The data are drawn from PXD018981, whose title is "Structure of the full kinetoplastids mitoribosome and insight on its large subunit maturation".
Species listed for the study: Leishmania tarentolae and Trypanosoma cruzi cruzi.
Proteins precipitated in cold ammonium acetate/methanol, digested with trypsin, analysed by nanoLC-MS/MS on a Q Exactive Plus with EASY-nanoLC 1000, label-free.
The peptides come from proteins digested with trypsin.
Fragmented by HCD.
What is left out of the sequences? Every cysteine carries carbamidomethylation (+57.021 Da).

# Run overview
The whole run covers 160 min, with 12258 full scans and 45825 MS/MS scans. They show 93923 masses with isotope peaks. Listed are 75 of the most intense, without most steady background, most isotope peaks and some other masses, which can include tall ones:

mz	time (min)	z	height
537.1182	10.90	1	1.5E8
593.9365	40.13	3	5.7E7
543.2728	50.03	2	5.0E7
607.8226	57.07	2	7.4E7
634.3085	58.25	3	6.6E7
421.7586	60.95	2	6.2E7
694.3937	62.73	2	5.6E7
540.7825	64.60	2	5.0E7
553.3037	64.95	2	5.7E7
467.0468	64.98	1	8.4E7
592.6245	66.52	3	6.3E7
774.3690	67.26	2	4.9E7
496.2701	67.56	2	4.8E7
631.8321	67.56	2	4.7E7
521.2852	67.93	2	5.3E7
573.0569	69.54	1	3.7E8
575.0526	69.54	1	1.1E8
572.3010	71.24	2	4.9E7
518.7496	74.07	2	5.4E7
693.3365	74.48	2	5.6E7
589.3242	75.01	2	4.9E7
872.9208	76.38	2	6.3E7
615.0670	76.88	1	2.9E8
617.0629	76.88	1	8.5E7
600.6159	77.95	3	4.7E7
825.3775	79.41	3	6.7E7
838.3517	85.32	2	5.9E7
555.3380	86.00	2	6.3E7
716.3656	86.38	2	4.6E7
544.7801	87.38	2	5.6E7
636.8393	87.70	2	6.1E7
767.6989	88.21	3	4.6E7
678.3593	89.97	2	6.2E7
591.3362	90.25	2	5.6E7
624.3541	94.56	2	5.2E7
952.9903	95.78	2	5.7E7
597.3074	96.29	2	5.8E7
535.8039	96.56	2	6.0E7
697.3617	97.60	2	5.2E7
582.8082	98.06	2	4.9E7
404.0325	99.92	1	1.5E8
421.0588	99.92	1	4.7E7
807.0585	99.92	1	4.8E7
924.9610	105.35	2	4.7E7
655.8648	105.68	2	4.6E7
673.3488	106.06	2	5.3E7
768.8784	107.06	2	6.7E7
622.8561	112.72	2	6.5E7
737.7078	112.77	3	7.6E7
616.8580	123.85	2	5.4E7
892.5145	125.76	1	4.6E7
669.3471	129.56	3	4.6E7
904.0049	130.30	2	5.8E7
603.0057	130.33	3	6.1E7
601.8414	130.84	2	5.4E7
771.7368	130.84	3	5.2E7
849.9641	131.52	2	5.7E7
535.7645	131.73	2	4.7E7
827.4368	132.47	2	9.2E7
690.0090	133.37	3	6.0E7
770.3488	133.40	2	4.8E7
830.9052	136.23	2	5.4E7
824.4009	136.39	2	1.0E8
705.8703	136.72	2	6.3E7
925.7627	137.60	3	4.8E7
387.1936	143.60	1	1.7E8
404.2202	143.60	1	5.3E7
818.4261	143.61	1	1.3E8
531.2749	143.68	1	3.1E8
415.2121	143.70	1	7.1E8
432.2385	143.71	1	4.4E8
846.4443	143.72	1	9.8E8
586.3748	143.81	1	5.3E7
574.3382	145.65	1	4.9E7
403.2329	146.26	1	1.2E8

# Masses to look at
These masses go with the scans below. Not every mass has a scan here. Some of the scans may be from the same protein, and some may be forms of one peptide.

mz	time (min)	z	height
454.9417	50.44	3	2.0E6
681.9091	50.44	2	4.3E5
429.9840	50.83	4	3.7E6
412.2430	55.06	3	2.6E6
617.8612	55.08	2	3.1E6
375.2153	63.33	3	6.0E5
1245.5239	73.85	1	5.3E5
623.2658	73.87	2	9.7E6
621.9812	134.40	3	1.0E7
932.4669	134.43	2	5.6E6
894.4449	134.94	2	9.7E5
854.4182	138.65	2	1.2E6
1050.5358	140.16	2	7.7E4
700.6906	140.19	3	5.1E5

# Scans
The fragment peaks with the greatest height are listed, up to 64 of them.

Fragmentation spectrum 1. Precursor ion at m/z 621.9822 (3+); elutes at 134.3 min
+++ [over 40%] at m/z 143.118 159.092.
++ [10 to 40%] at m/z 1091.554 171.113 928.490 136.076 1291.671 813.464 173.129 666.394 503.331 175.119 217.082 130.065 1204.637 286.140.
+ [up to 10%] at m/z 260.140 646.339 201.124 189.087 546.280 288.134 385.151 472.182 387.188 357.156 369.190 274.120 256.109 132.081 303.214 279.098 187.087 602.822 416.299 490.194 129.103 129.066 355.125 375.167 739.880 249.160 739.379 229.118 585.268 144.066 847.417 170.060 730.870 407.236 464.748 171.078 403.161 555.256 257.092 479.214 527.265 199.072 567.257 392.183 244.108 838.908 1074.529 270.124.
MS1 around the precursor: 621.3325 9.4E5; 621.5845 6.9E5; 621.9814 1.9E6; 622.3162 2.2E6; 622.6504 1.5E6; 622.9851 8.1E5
Proposed peptides:
1. GLDTWSLYDFYSLKR | confident, 99%
From: Pentacotripeptide-repeat region of PRORP domain-containing protein (LtaPh_1616300, A0A640KE88)
Ions assigned:
| m/z | ion |
|---|---|
| 175.119 | y1 |
| 303.214 | y2 |
| 416.299 | y3 |
| 503.331 | y4 |
| 666.394 | y5 |
| 813.464 | y6 |
| 407.236 | y6++ |
| 928.490 | y7 |
| 464.748 | y7++ |
| 1091.554 | y8 |
| 546.280 | y8++ |
| 1204.637 | y9 |
| 602.822 | y9++ |
| 1291.671 | y10 |
| 646.339 | y10++ |
| 739.379 | y11++ |
| 847.417 | y13++ |
| 171.113 | b2 |
| 286.140 | b3 |
| 387.188 | b4 |
| 1074.529 | y8-NH3 |
| 730.870 | y11-NH3++ |
| 838.908 | y13-NH3++ |
| 555.256 | b5-H2O |
| 143.118 | a2 |
| 173.129 | int(SL-CO) |
| 189.087 | int(DT-CO) |
| 199.072 | int(DT-H2O) |
| 201.124 | int(SL) |
| 217.082 | int(DT) |
| 229.118 | int(LD) |
| 256.109 | int(WS-H2O) |
| 260.140 | int(TW-CO) |
| 270.124 | int(TW-H2O) |
| 274.120 | int(WS) |
| 279.098 | int(YD) |
| 288.134 | int(TW) |
| 357.156 | int(TWS-H2O) |
| 375.167 | int(TWS) |
| 385.151 | int(DTW-H2O) |
| 392.183 | int(LYD) |
| 403.161 | int(DTW) |
| 479.214 | int(SLYD) |
| 490.194 | int(DTWS) |
| 136.076 | immonium Y |
| 159.092 | immonium W |
| 739.880 | y11++ isotope |

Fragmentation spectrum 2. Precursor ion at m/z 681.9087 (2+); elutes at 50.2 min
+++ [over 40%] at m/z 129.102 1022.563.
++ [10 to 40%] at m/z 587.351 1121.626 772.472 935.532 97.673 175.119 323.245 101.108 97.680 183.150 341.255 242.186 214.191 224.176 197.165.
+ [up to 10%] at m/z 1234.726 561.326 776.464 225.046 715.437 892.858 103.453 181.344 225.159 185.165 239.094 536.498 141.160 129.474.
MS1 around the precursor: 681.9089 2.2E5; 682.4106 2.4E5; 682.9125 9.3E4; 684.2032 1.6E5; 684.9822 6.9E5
Proposed peptides:
1. KLVSYGKPLTTR | confident, 99%
From: Pentacotripeptide-repeat region of PRORP domain-containing protein (LtaPh_1616300, A0A640KE88)
Ions assigned:
| m/z | ion |
|---|---|
| 175.119 | y1 |
| 587.351 | y5 |
| 715.437 | y6 |
| 772.472 | y7 |
| 935.532 | y8 |
| 1022.563 | y9 |
| 1121.626 | y10 |
| 561.326 | y10++ |
| 1234.726 | y11 |
| 242.186 | b2 |
| 341.255 | b3 |
| 776.464 | b7 |
| 224.176 | b2-H2O |
| 225.159 | b2-NH3 |
| 323.245 | b3-H2O |
| 101.108 | a1 |
| 214.191 | a2 |

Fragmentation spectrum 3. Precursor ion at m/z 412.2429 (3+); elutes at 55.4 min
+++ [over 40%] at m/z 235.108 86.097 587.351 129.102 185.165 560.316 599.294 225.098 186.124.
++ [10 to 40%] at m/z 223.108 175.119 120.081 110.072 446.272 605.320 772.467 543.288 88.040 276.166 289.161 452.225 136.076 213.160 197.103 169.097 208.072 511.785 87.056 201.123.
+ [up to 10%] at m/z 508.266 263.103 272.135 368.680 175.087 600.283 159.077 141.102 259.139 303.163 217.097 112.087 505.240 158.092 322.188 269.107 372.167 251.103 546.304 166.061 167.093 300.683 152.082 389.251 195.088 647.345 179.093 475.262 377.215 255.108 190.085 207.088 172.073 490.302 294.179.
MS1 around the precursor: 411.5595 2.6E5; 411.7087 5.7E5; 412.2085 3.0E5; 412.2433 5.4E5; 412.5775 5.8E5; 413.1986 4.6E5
Relative to scan 2, the neutral mass is about 128.10 Da lighter. Recurring here: scan 2's y1, y5 and y7. Moved by the same mass: that scan's b3 to 213.160 (b2 here).
Proposed peptides:
1. LVSYGKPLTTR | confident, 99%
From: Pentacotripeptide-repeat region of PRORP domain-containing protein (LtaPh_1616300, A0A640KE88)
Ions assigned:
| m/z | ion |
|---|---|
| 175.119 | y1 |
| 276.166 | y2 |
| 377.215 | y3 |
| 490.302 | y4 |
| 587.351 | y5 |
| 294.179 | y5++ |
| 772.467 | y7 |
| 511.785 | y9++ |
| 213.160 | b2 |
| 158.092 | y1-NH3 |
| 259.139 | y2-NH3 |
| 185.165 | a2 |
| 86.097 | immonium L/I |
| 112.087 | immonium R-NH3 |
| 136.076 | immonium Y |

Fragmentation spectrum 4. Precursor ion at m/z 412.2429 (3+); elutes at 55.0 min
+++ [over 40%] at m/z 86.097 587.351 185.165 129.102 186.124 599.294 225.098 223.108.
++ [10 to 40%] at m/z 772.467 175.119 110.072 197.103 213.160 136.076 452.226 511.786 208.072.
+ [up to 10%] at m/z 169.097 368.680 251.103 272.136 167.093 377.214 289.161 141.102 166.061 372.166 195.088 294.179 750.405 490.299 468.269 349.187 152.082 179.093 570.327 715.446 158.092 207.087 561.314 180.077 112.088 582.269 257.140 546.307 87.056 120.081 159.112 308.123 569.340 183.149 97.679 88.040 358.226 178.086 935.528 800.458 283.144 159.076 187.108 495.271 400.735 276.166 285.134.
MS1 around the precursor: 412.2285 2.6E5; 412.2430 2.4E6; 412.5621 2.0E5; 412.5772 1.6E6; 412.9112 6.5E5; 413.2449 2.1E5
Same precursor as scan 3 and at about the same time. Shared peaks include scan 3's y1, y2, y3, y4, y5, y5++, y7 and y9++.
Proposed peptides:
1. LVSYGKPLTTR | confident, 99%
From: Pentacotripeptide-repeat region of PRORP domain-containing protein (LtaPh_1616300, A0A640KE88)
Ions assigned:
| m/z | ion |
|---|---|
| 175.119 | y1 |
| 276.166 | y2 |
| 377.214 | y3 |
| 490.299 | y4 |
| 587.351 | y5 |
| 294.179 | y5++ |
| 715.446 | y6 |
| 358.226 | y6++ |
| 772.467 | y7 |
| 935.528 | y8 |
| 468.269 | y8++ |
| 511.786 | y9++ |
| 561.314 | y10++ |
| 213.160 | b2 |
| 158.092 | y1-NH3 |
| 569.340 | y5-H2O |
| 570.327 | y5-NH3 |
| 185.165 | a2 |
| 159.112 | int(VS-CO) |
| 169.097 | int(VS-H2O) |
| 186.124 | int(GK) |
| 187.108 | int(VS) |
| 223.108 | int(SY-CO) |
| 251.103 | int(SY) |
| 308.123 | int(SYG) |
| 349.187 | int(YGK) |
| 86.097 | immonium L/I |
| 112.088 | immonium R-NH3 |
| 136.076 | immonium Y |

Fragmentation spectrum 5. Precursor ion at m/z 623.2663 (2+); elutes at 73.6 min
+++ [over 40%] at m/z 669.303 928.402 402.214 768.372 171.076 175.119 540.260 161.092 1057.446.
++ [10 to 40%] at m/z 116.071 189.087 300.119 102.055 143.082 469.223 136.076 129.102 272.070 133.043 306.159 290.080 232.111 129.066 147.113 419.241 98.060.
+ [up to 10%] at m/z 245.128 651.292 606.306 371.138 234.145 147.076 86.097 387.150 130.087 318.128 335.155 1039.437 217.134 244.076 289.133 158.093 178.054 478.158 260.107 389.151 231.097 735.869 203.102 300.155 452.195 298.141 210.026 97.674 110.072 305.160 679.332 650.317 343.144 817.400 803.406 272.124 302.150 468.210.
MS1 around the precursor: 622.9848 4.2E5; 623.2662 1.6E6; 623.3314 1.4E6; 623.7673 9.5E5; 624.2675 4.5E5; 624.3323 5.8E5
Proposed peptides:
1. STECVEAYMR | confident, 99%
From: Pentacotripeptide-repeat region of PRORP domain-containing protein (LtaPh_1616300, A0A640KE88)
Ions assigned:
| m/z | ion |
|---|---|
| 175.119 | y1 |
| 306.159 | y2 |
| 469.223 | y3 |
| 540.260 | y4 |
| 669.303 | y5 |
| 335.155 | y5++ |
| 768.372 | y6 |
| 928.402 | y7 |
| 1057.446 | y8 |
| 189.087 | b2 |
| 318.128 | b3 |
| 478.158 | b4 |
| 158.093 | y1-NH3 |
| 289.133 | y2-NH3 |
| 452.195 | y3-NH3 |
| 651.292 | y5-H2O |
| 1039.437 | y8-H2O |
| 171.076 | b2-H2O |
| 300.119 | b3-H2O |
| 161.092 | a2 |
| 203.102 | int(TE-CO) |
| 231.097 | int(TE) |
| 232.111 | int(CV-CO) |
| 260.107 | int(CV) |
| 272.070 | int(EC-H2O) |
| 290.080 | int(EC) |
| 300.155 | int(VEA) |
| 371.138 | int(ECV-H2O) |
| 389.151 | int(ECV) |
| 102.055 | immonium E |
| 133.043 | immonium C(cam) |
| 136.076 | immonium Y |

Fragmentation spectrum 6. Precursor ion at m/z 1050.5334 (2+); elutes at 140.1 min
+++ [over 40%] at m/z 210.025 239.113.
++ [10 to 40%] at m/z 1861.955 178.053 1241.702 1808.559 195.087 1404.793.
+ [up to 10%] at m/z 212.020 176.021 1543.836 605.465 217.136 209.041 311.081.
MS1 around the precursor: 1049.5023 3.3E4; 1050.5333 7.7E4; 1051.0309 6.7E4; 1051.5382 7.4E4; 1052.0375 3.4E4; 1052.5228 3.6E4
Proposed peptides:
1. HTPGMGDYIIDVLGQLSQR | tentative, 60%
From: Pentacotripeptide-repeat region of PRORP domain-containing protein (LtaPh_1616300, A0A640KE88), if the peptide is right
Ions assigned:
| m/z | ion |
|---|---|
| 1241.702 | y11 |
| 1404.793 | y12 |
| 1861.955 | y17 |
| 239.113 | b2 |

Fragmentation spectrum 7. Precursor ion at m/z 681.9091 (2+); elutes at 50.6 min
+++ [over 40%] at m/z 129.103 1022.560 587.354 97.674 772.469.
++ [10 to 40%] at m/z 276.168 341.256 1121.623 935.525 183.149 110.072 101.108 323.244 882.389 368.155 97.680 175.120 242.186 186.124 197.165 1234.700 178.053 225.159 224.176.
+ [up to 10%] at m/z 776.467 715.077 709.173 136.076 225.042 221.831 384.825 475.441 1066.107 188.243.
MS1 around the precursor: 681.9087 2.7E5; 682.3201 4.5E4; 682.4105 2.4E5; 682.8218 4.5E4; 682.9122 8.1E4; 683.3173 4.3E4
Same precursor as scan 2 and at about the same time. Recurring here: scan 2's b7, y1, y5, y7, y8, y9, y10 and y11.
Proposed peptides:
1. KLVSYGKPLTTR | confident, 99%
From: Pentacotripeptide-repeat region of PRORP domain-containing protein (LtaPh_1616300, A0A640KE88)
Ions assigned:
| m/z | ion |
|---|---|
| 175.120 | y1 |
| 276.168 | y2 |
| 587.354 | y5 |
| 772.469 | y7 |
| 935.525 | y8 |
| 1022.560 | y9 |
| 1121.623 | y10 |
| 1234.700 | y11 |
| 242.186 | b2 |
| 341.256 | b3 |
| 776.467 | b7 |
| 224.176 | b2-H2O |
| 225.159 | b2-NH3 |
| 323.244 | b3-H2O |
| 101.108 | a1 |
| 186.124 | int(GK) |
| 136.076 | immonium Y |

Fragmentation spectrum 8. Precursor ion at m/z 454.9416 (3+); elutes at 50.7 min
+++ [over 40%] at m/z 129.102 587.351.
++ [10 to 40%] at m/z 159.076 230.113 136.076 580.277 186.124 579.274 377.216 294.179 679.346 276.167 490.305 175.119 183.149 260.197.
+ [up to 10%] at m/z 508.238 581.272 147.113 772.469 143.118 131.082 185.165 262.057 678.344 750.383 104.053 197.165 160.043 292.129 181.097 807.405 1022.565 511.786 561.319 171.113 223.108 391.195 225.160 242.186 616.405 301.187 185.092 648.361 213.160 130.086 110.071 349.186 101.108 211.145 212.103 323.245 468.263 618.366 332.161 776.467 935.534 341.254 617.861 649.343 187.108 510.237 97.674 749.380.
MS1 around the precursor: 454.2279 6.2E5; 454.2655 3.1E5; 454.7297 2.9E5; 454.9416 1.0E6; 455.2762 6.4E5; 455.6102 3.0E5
The same neutral mass as scan 2, in a different charge state. The peaks in common include that scan's b3, b7, y1, y5, y7, y8, y9 and y10++.
Proposed peptides:
1. KLVSYGKPLTTR | confident, 99%
From: Pentacotripeptide-repeat region of PRORP domain-containing protein (LtaPh_1616300, A0A640KE88)
Ions assigned:
| m/z | ion |
|---|---|
| 175.119 | y1 |
| 276.167 | y2 |
| 377.216 | y3 |
| 490.305 | y4 |
| 587.351 | y5 |
| 294.179 | y5++ |
| 772.469 | y7 |
| 935.534 | y8 |
| 1022.565 | y9 |
| 511.786 | y9++ |
| 561.319 | y10++ |
| 617.861 | y11++ |
| 242.186 | b2 |
| 341.254 | b3 |
| 776.467 | b7 |
| 225.160 | b2-NH3 |
| 323.245 | b3-H2O |
| 101.108 | a1 |
| 349.186 | int(YGK) |
| 136.076 | immonium Y |
| 618.366 | y11++ isotope |
Probably co-isolated: TGAVAMMAR/2 at m/z 454.23, with b2 159.076, b3 230.113, y4 508.238, y5 579.274, y6 678.344, y7 749.380

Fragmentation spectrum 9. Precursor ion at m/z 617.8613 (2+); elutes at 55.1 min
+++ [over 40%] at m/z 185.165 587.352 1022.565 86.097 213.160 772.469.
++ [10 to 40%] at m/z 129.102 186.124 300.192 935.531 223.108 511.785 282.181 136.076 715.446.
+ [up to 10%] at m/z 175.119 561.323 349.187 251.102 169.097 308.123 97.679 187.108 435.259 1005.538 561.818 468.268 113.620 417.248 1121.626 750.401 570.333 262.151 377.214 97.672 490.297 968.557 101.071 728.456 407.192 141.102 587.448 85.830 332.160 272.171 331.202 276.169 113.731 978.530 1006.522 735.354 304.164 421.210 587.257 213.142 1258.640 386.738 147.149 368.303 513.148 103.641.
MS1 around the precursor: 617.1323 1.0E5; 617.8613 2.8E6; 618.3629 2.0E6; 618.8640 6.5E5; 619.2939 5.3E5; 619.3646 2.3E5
The same neutral mass as scan 3, at another charge and at about the same time. Shared peaks include scan 3's b2, y1, y2, y3, y4, y5, y7 and y9++.
Proposed peptides:
1. LVSYGKPLTTR | confident, 99%
From: Pentacotripeptide-repeat region of PRORP domain-containing protein (LtaPh_1616300, A0A640KE88)
Ions assigned:
| m/z | ion |
|---|---|
| 175.119 | y1 |
| 276.169 | y2 |
| 377.214 | y3 |
| 490.297 | y4 |
| 587.352 | y5 |
| 715.446 | y6 |
| 772.469 | y7 |
| 386.738 | y7++ |
| 935.531 | y8 |
| 468.268 | y8++ |
| 1022.565 | y9 |
| 511.785 | y9++ |
| 1121.626 | y10 |
| 561.323 | y10++ |
| 213.160 | b2 |
| 300.192 | b3 |
| 1005.538 | y9-NH3 |
| 282.181 | b3-H2O |
| 185.165 | a2 |
| 169.097 | int(VS-H2O) |
| 186.124 | int(GK) |
| 187.108 | int(VS) |
| 223.108 | int(SY-CO) |
| 251.102 | int(SY) |
| 308.123 | int(SYG) |
| 349.187 | int(YGK) |
| 407.192 | int(VSYG) |
| 86.097 | immonium L/I |
| 136.076 | immonium Y |

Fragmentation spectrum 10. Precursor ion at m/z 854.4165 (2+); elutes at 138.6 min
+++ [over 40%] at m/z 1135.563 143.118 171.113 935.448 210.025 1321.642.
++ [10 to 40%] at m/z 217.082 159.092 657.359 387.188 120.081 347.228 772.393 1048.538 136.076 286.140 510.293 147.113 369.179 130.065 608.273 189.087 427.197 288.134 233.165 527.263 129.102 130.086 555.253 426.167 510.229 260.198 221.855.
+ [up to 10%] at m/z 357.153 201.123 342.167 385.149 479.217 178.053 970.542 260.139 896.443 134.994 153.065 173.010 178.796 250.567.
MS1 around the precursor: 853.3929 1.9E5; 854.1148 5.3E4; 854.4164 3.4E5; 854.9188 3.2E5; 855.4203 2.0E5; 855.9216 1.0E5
Relative to scan 1, this peptide measures about 156.11 Da lighter. Shared peaks include scan 1's b2, b3 and b4. Moved by the same mass: that scan's y2 to 147.113 (y1 here), y3 to 260.198 (y2 here), y4 to 347.228 (y3 here), y5 to 510.293 (y4 here), y6 to 657.359 (y5 here).
Proposed peptides:
1. GLDTWSLYDFYSLK | confident, 99%
From: Pentacotripeptide-repeat region of PRORP domain-containing protein (LtaPh_1616300, A0A640KE88)
Ions assigned:
| m/z | ion |
|---|---|
| 147.113 | y1 |
| 260.198 | y2 |
| 347.228 | y3 |
| 510.293 | y4 |
| 657.359 | y5 |
| 772.393 | y6 |
| 935.448 | y7 |
| 1048.538 | y8 |
| 1135.563 | y9 |
| 1321.642 | y10 |
| 171.113 | b2 |
| 286.140 | b3 |
| 387.188 | b4 |
| 129.102 | y1-H2O |
| 130.086 | y1-NH3 |
| 369.179 | b4-H2O |
| 555.253 | b5-H2O |
| 143.118 | a2 |
| 189.087 | int(DT-CO) |
| 201.123 | int(SL) |
| 217.082 | int(DT) |
| 260.139 | int(TW-CO) |
| 288.134 | int(TW) |
| 426.167 | int(YDF) |
| 120.081 | immonium F |
| 136.076 | immonium Y |
| 159.092 | immonium W |

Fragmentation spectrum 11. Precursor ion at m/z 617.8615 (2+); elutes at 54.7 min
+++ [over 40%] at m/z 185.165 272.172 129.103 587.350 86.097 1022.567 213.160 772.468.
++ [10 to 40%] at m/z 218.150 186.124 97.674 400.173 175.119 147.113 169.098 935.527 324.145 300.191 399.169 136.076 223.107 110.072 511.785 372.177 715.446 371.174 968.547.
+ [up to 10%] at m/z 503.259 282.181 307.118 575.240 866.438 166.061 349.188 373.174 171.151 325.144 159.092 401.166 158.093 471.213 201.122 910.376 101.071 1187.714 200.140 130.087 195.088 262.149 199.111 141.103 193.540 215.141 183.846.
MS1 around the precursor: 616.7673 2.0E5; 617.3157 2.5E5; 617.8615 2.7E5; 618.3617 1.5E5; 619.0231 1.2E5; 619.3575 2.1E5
Same precursor as scan 9 and at about the same time. Shared peaks include that scan's b3, y1, y5, y6, y7, y8, y9 and y9++.
Proposed peptides:
1. LVSYGKPLTTR | confident, 99%
From: Pentacotripeptide-repeat region of PRORP domain-containing protein (LtaPh_1616300, A0A640KE88)
Ions assigned:
| m/z | ion |
|---|---|
| 175.119 | y1 |
| 587.350 | y5 |
| 715.446 | y6 |
| 772.468 | y7 |
| 935.527 | y8 |
| 1022.567 | y9 |
| 511.785 | y9++ |
| 213.160 | b2 |
| 300.191 | b3 |
| 158.093 | y1-NH3 |
| 282.181 | b3-H2O |
| 185.165 | a2 |
| 186.124 | int(GK) |
| 215.141 | int(LT) |
| 349.188 | int(YGK) |
| 86.097 | immonium L/I |
| 136.076 | immonium Y |

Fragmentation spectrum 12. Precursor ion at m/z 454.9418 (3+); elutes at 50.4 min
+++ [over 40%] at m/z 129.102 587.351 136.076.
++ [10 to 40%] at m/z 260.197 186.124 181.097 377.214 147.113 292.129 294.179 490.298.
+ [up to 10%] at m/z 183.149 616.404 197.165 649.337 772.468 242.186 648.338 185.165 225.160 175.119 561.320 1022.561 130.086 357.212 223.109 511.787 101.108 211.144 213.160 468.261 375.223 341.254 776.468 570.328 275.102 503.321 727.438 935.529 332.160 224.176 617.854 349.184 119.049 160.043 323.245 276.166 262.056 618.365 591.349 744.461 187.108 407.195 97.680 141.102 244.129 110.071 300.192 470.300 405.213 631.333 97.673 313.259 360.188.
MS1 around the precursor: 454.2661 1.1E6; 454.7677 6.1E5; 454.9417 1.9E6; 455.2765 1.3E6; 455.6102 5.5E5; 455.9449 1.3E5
Same neutral mass as scan 7, in a different charge state and at about the same time. The peaks in common include that scan's b3, b7, y1, y2, y5, y7, y8 and y9.
Proposed peptides:
1. KLVSYGKPLTTR | confident, 99%
From: Pentacotripeptide-repeat region of PRORP domain-containing protein (LtaPh_1616300, A0A640KE88)
Ions assigned:
| m/z | ion |
|---|---|
| 175.119 | y1 |
| 276.166 | y2 |
| 377.214 | y3 |
| 490.298 | y4 |
| 587.351 | y5 |
| 294.179 | y5++ |
| 772.468 | y7 |
| 935.529 | y8 |
| 1022.561 | y9 |
| 511.787 | y9++ |
| 561.320 | y10++ |
| 242.186 | b2 |
| 341.254 | b3 |
| 591.349 | b5 |
| 776.468 | b7 |
| 360.188 | y3-NH3 |
| 570.328 | y5-NH3 |
| 224.176 | b2-H2O |
| 225.160 | b2-NH3 |
| 323.245 | b3-H2O |
| 101.108 | a1 |
| 313.259 | a3 |
| 183.149 | int(PL-CO) |
| 185.165 | int(LV-CO) |
| 186.124 | int(GK) |
| 187.108 | int(VS) |
| 211.144 | int(PL) |
| 213.160 | int(LV) |
| 300.192 | int(LVS) |
| 349.184 | int(YGK) |
| 407.195 | int(VSYG) |
| 136.076 | immonium Y |

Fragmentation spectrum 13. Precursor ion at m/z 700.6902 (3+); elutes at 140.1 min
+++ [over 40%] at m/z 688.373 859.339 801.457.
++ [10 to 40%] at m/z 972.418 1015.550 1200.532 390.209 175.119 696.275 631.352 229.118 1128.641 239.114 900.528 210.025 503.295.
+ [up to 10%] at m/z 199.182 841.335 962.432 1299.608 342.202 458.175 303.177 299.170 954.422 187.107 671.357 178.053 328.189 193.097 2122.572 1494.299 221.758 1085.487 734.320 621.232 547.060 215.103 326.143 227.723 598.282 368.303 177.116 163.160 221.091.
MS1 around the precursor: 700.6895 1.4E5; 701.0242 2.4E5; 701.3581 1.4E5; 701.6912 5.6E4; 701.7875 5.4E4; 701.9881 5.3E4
Proposed peptides:
1. HTPGMGDYIIDVLGQLSQR | confident, 99%
From: Pentacotripeptide-repeat region of PRORP domain-containing protein (LtaPh_1616300, A0A640KE88)
Ions assigned:
| m/z | ion |
|---|---|
| 175.119 | y1 |
| 303.177 | y2 |
| 390.209 | y3 |
| 503.295 | y4 |
| 631.352 | y5 |
| 688.373 | y6 |
| 801.457 | y7 |
| 900.528 | y8 |
| 1015.550 | y9 |
| 1128.641 | y10 |
| 239.114 | b2 |
| 696.275 | b7 |
| 859.339 | b8 |
| 972.418 | b9 |
| 1200.532 | b11 |
| 1299.608 | b12 |
| 841.335 | b8-H2O |
| 954.422 | b9-H2O |
| 187.107 | int(DV-CO) |
| 215.103 | int(DV) |
| 229.118 | int(ID) |
| 299.170 | int(LGQ) |
| 328.189 | int(IDV) |
| 342.202 | int(IID) |
| 621.232 | int(PGMGDY) |

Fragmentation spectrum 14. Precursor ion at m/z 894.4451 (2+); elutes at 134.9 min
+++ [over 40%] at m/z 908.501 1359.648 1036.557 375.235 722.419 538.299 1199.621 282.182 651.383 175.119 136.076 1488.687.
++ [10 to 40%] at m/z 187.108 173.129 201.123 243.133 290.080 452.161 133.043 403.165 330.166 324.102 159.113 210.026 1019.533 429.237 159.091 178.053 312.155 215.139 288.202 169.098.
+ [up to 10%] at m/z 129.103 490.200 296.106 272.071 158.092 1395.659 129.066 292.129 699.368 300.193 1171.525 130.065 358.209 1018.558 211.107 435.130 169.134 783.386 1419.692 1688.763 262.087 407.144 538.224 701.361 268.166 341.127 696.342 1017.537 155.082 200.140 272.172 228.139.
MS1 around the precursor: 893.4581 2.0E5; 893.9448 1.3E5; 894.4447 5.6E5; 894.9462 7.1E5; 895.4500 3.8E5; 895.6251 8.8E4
Proposed peptides:
1. VSLECYQWALYSIR | confident, 99%
From: Pentacotripeptide-repeat region of PRORP domain-containing protein (LtaPh_1616300, A0A640KE88)
Ions assigned:
| m/z | ion |
|---|---|
| 175.119 | y1 |
| 288.202 | y2 |
| 375.235 | y3 |
| 538.299 | y4 |
| 651.383 | y5 |
| 722.419 | y6 |
| 908.501 | y7 |
| 1036.557 | y8 |
| 1199.621 | y9 |
| 1359.648 | y10 |
| 1488.687 | y11 |
| 187.108 | b2 |
| 300.193 | b3 |
| 429.237 | b4 |
| 158.092 | y1-NH3 |
| 358.209 | y3-NH3 |
| 1019.533 | y8-NH3 |
| 169.098 | b2-H2O |
| 282.182 | b3-H2O |
| 159.113 | a2 |
| 173.129 | int(SL-CO) |
| 201.123 | int(SL) |
| 215.139 | int(LE-CO) |
| 243.133 | int(LE) |
| 262.087 | int(EC-CO) |
| 272.071 | int(EC-H2O) |
| 290.080 | int(EC) |
| 292.129 | int(YQ) |
| 296.106 | int(CY-CO) |
| 312.155 | int(SLE-H2O) |
| 324.102 | int(CY) |
| 330.166 | int(SLE) |
| 403.165 | int(LEC) |
| 452.161 | int(CYQ) |
| 490.200 | int(SLEC) |
| 133.043 | immonium C(cam) |
| 136.076 | immonium Y |
| 159.091 | immonium W |

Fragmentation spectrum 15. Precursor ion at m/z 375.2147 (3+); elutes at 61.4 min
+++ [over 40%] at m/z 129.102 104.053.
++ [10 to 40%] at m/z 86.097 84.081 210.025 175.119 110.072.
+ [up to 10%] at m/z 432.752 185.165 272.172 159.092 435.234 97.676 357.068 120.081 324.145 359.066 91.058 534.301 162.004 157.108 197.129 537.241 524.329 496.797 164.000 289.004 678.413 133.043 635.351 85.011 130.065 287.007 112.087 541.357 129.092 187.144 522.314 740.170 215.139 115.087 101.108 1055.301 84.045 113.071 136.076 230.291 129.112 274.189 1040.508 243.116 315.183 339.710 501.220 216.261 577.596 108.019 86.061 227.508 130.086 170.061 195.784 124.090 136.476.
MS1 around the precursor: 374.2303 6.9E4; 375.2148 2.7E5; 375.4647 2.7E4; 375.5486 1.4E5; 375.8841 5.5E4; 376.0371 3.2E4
Proposed peptides:
1. MKWHLRPR | confident, 99%
From: Pentacotripeptide-repeat region of PRORP domain-containing protein (LtaPh_1616300, A0A640KE88)
Ions assigned:
| m/z | ion |
|---|---|
| 175.119 | y1 |
| 272.172 | y2 |
| 541.357 | y4 |
| 678.413 | y5 |
| 339.710 | y5++ |
| 432.752 | y6++ |
| 496.797 | y7++ |
| 157.108 | y1-H2O |
| 524.329 | y4-NH3 |
| 243.116 | b2-NH3 |
| 84.081 | immonium K-NH3 |
| 86.097 | immonium L/I |
| 101.108 | immonium K |
| 104.053 | immonium M |
| 110.072 | immonium H |
| 112.087 | immonium R-NH3 |
| 129.112 | immonium R |
| 159.092 | immonium W |

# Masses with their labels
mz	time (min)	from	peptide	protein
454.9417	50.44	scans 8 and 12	KLVSYGKPLTTR	Pentacotripeptide-repeat region of PRORP domain-containing protein (A0A640KE88)
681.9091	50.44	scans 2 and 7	KLVSYGKPLTTR	Pentacotripeptide-repeat region of PRORP domain-containing protein (A0A640KE88)
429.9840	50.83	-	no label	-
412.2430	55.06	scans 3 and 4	LVSYGKPLTTR	Pentacotripeptide-repeat region of PRORP domain-containing protein (A0A640KE88)
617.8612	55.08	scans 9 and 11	LVSYGKPLTTR	Pentacotripeptide-repeat region of PRORP domain-containing protein (A0A640KE88)
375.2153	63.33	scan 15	MKWHLRPR	Pentacotripeptide-repeat region of PRORP domain-containing protein (A0A640KE88)
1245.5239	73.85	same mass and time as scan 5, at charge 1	STECVEAYMR	Pentacotripeptide-repeat region of PRORP domain-containing protein (A0A640KE88)
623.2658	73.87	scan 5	STECVEAYMR	Pentacotripeptide-repeat region of PRORP domain-containing protein (A0A640KE88)
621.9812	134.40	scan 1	GLDTWSLYDFYSLKR	Pentacotripeptide-repeat region of PRORP domain-containing protein (A0A640KE88)
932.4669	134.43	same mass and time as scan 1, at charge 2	GLDTWSLYDFYSLKR	Pentacotripeptide-repeat region of PRORP domain-containing protein (A0A640KE88)
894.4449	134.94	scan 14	VSLECYQWALYSIR	Pentacotripeptide-repeat region of PRORP domain-containing protein (A0A640KE88)
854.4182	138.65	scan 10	GLDTWSLYDFYSLK	Pentacotripeptide-repeat region of PRORP domain-containing protein (A0A640KE88)
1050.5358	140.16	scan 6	HTPGMGDYIIDVLGQLSQR (uncertain)	Pentacotripeptide-repeat region of PRORP domain-containing protein (A0A640KE88), if the peptide is right
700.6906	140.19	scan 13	HTPGMGDYIIDVLGQLSQR	Pentacotripeptide-repeat region of PRORP domain-containing protein (A0A640KE88)

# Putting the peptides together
- Scans 1, 2, 3, 4, 5, 7, 8, 9, 10, 11, 12, 13, 14 and 15: 8 peptides of Pentacotripeptide-repeat region of PRORP domain-containing protein (LtaPh_1616300, A0A640KE88). These scans cover residues 350-374, 399-431, 540-551 and 646-653 of its 691 residues. Scan 6 may belong here too.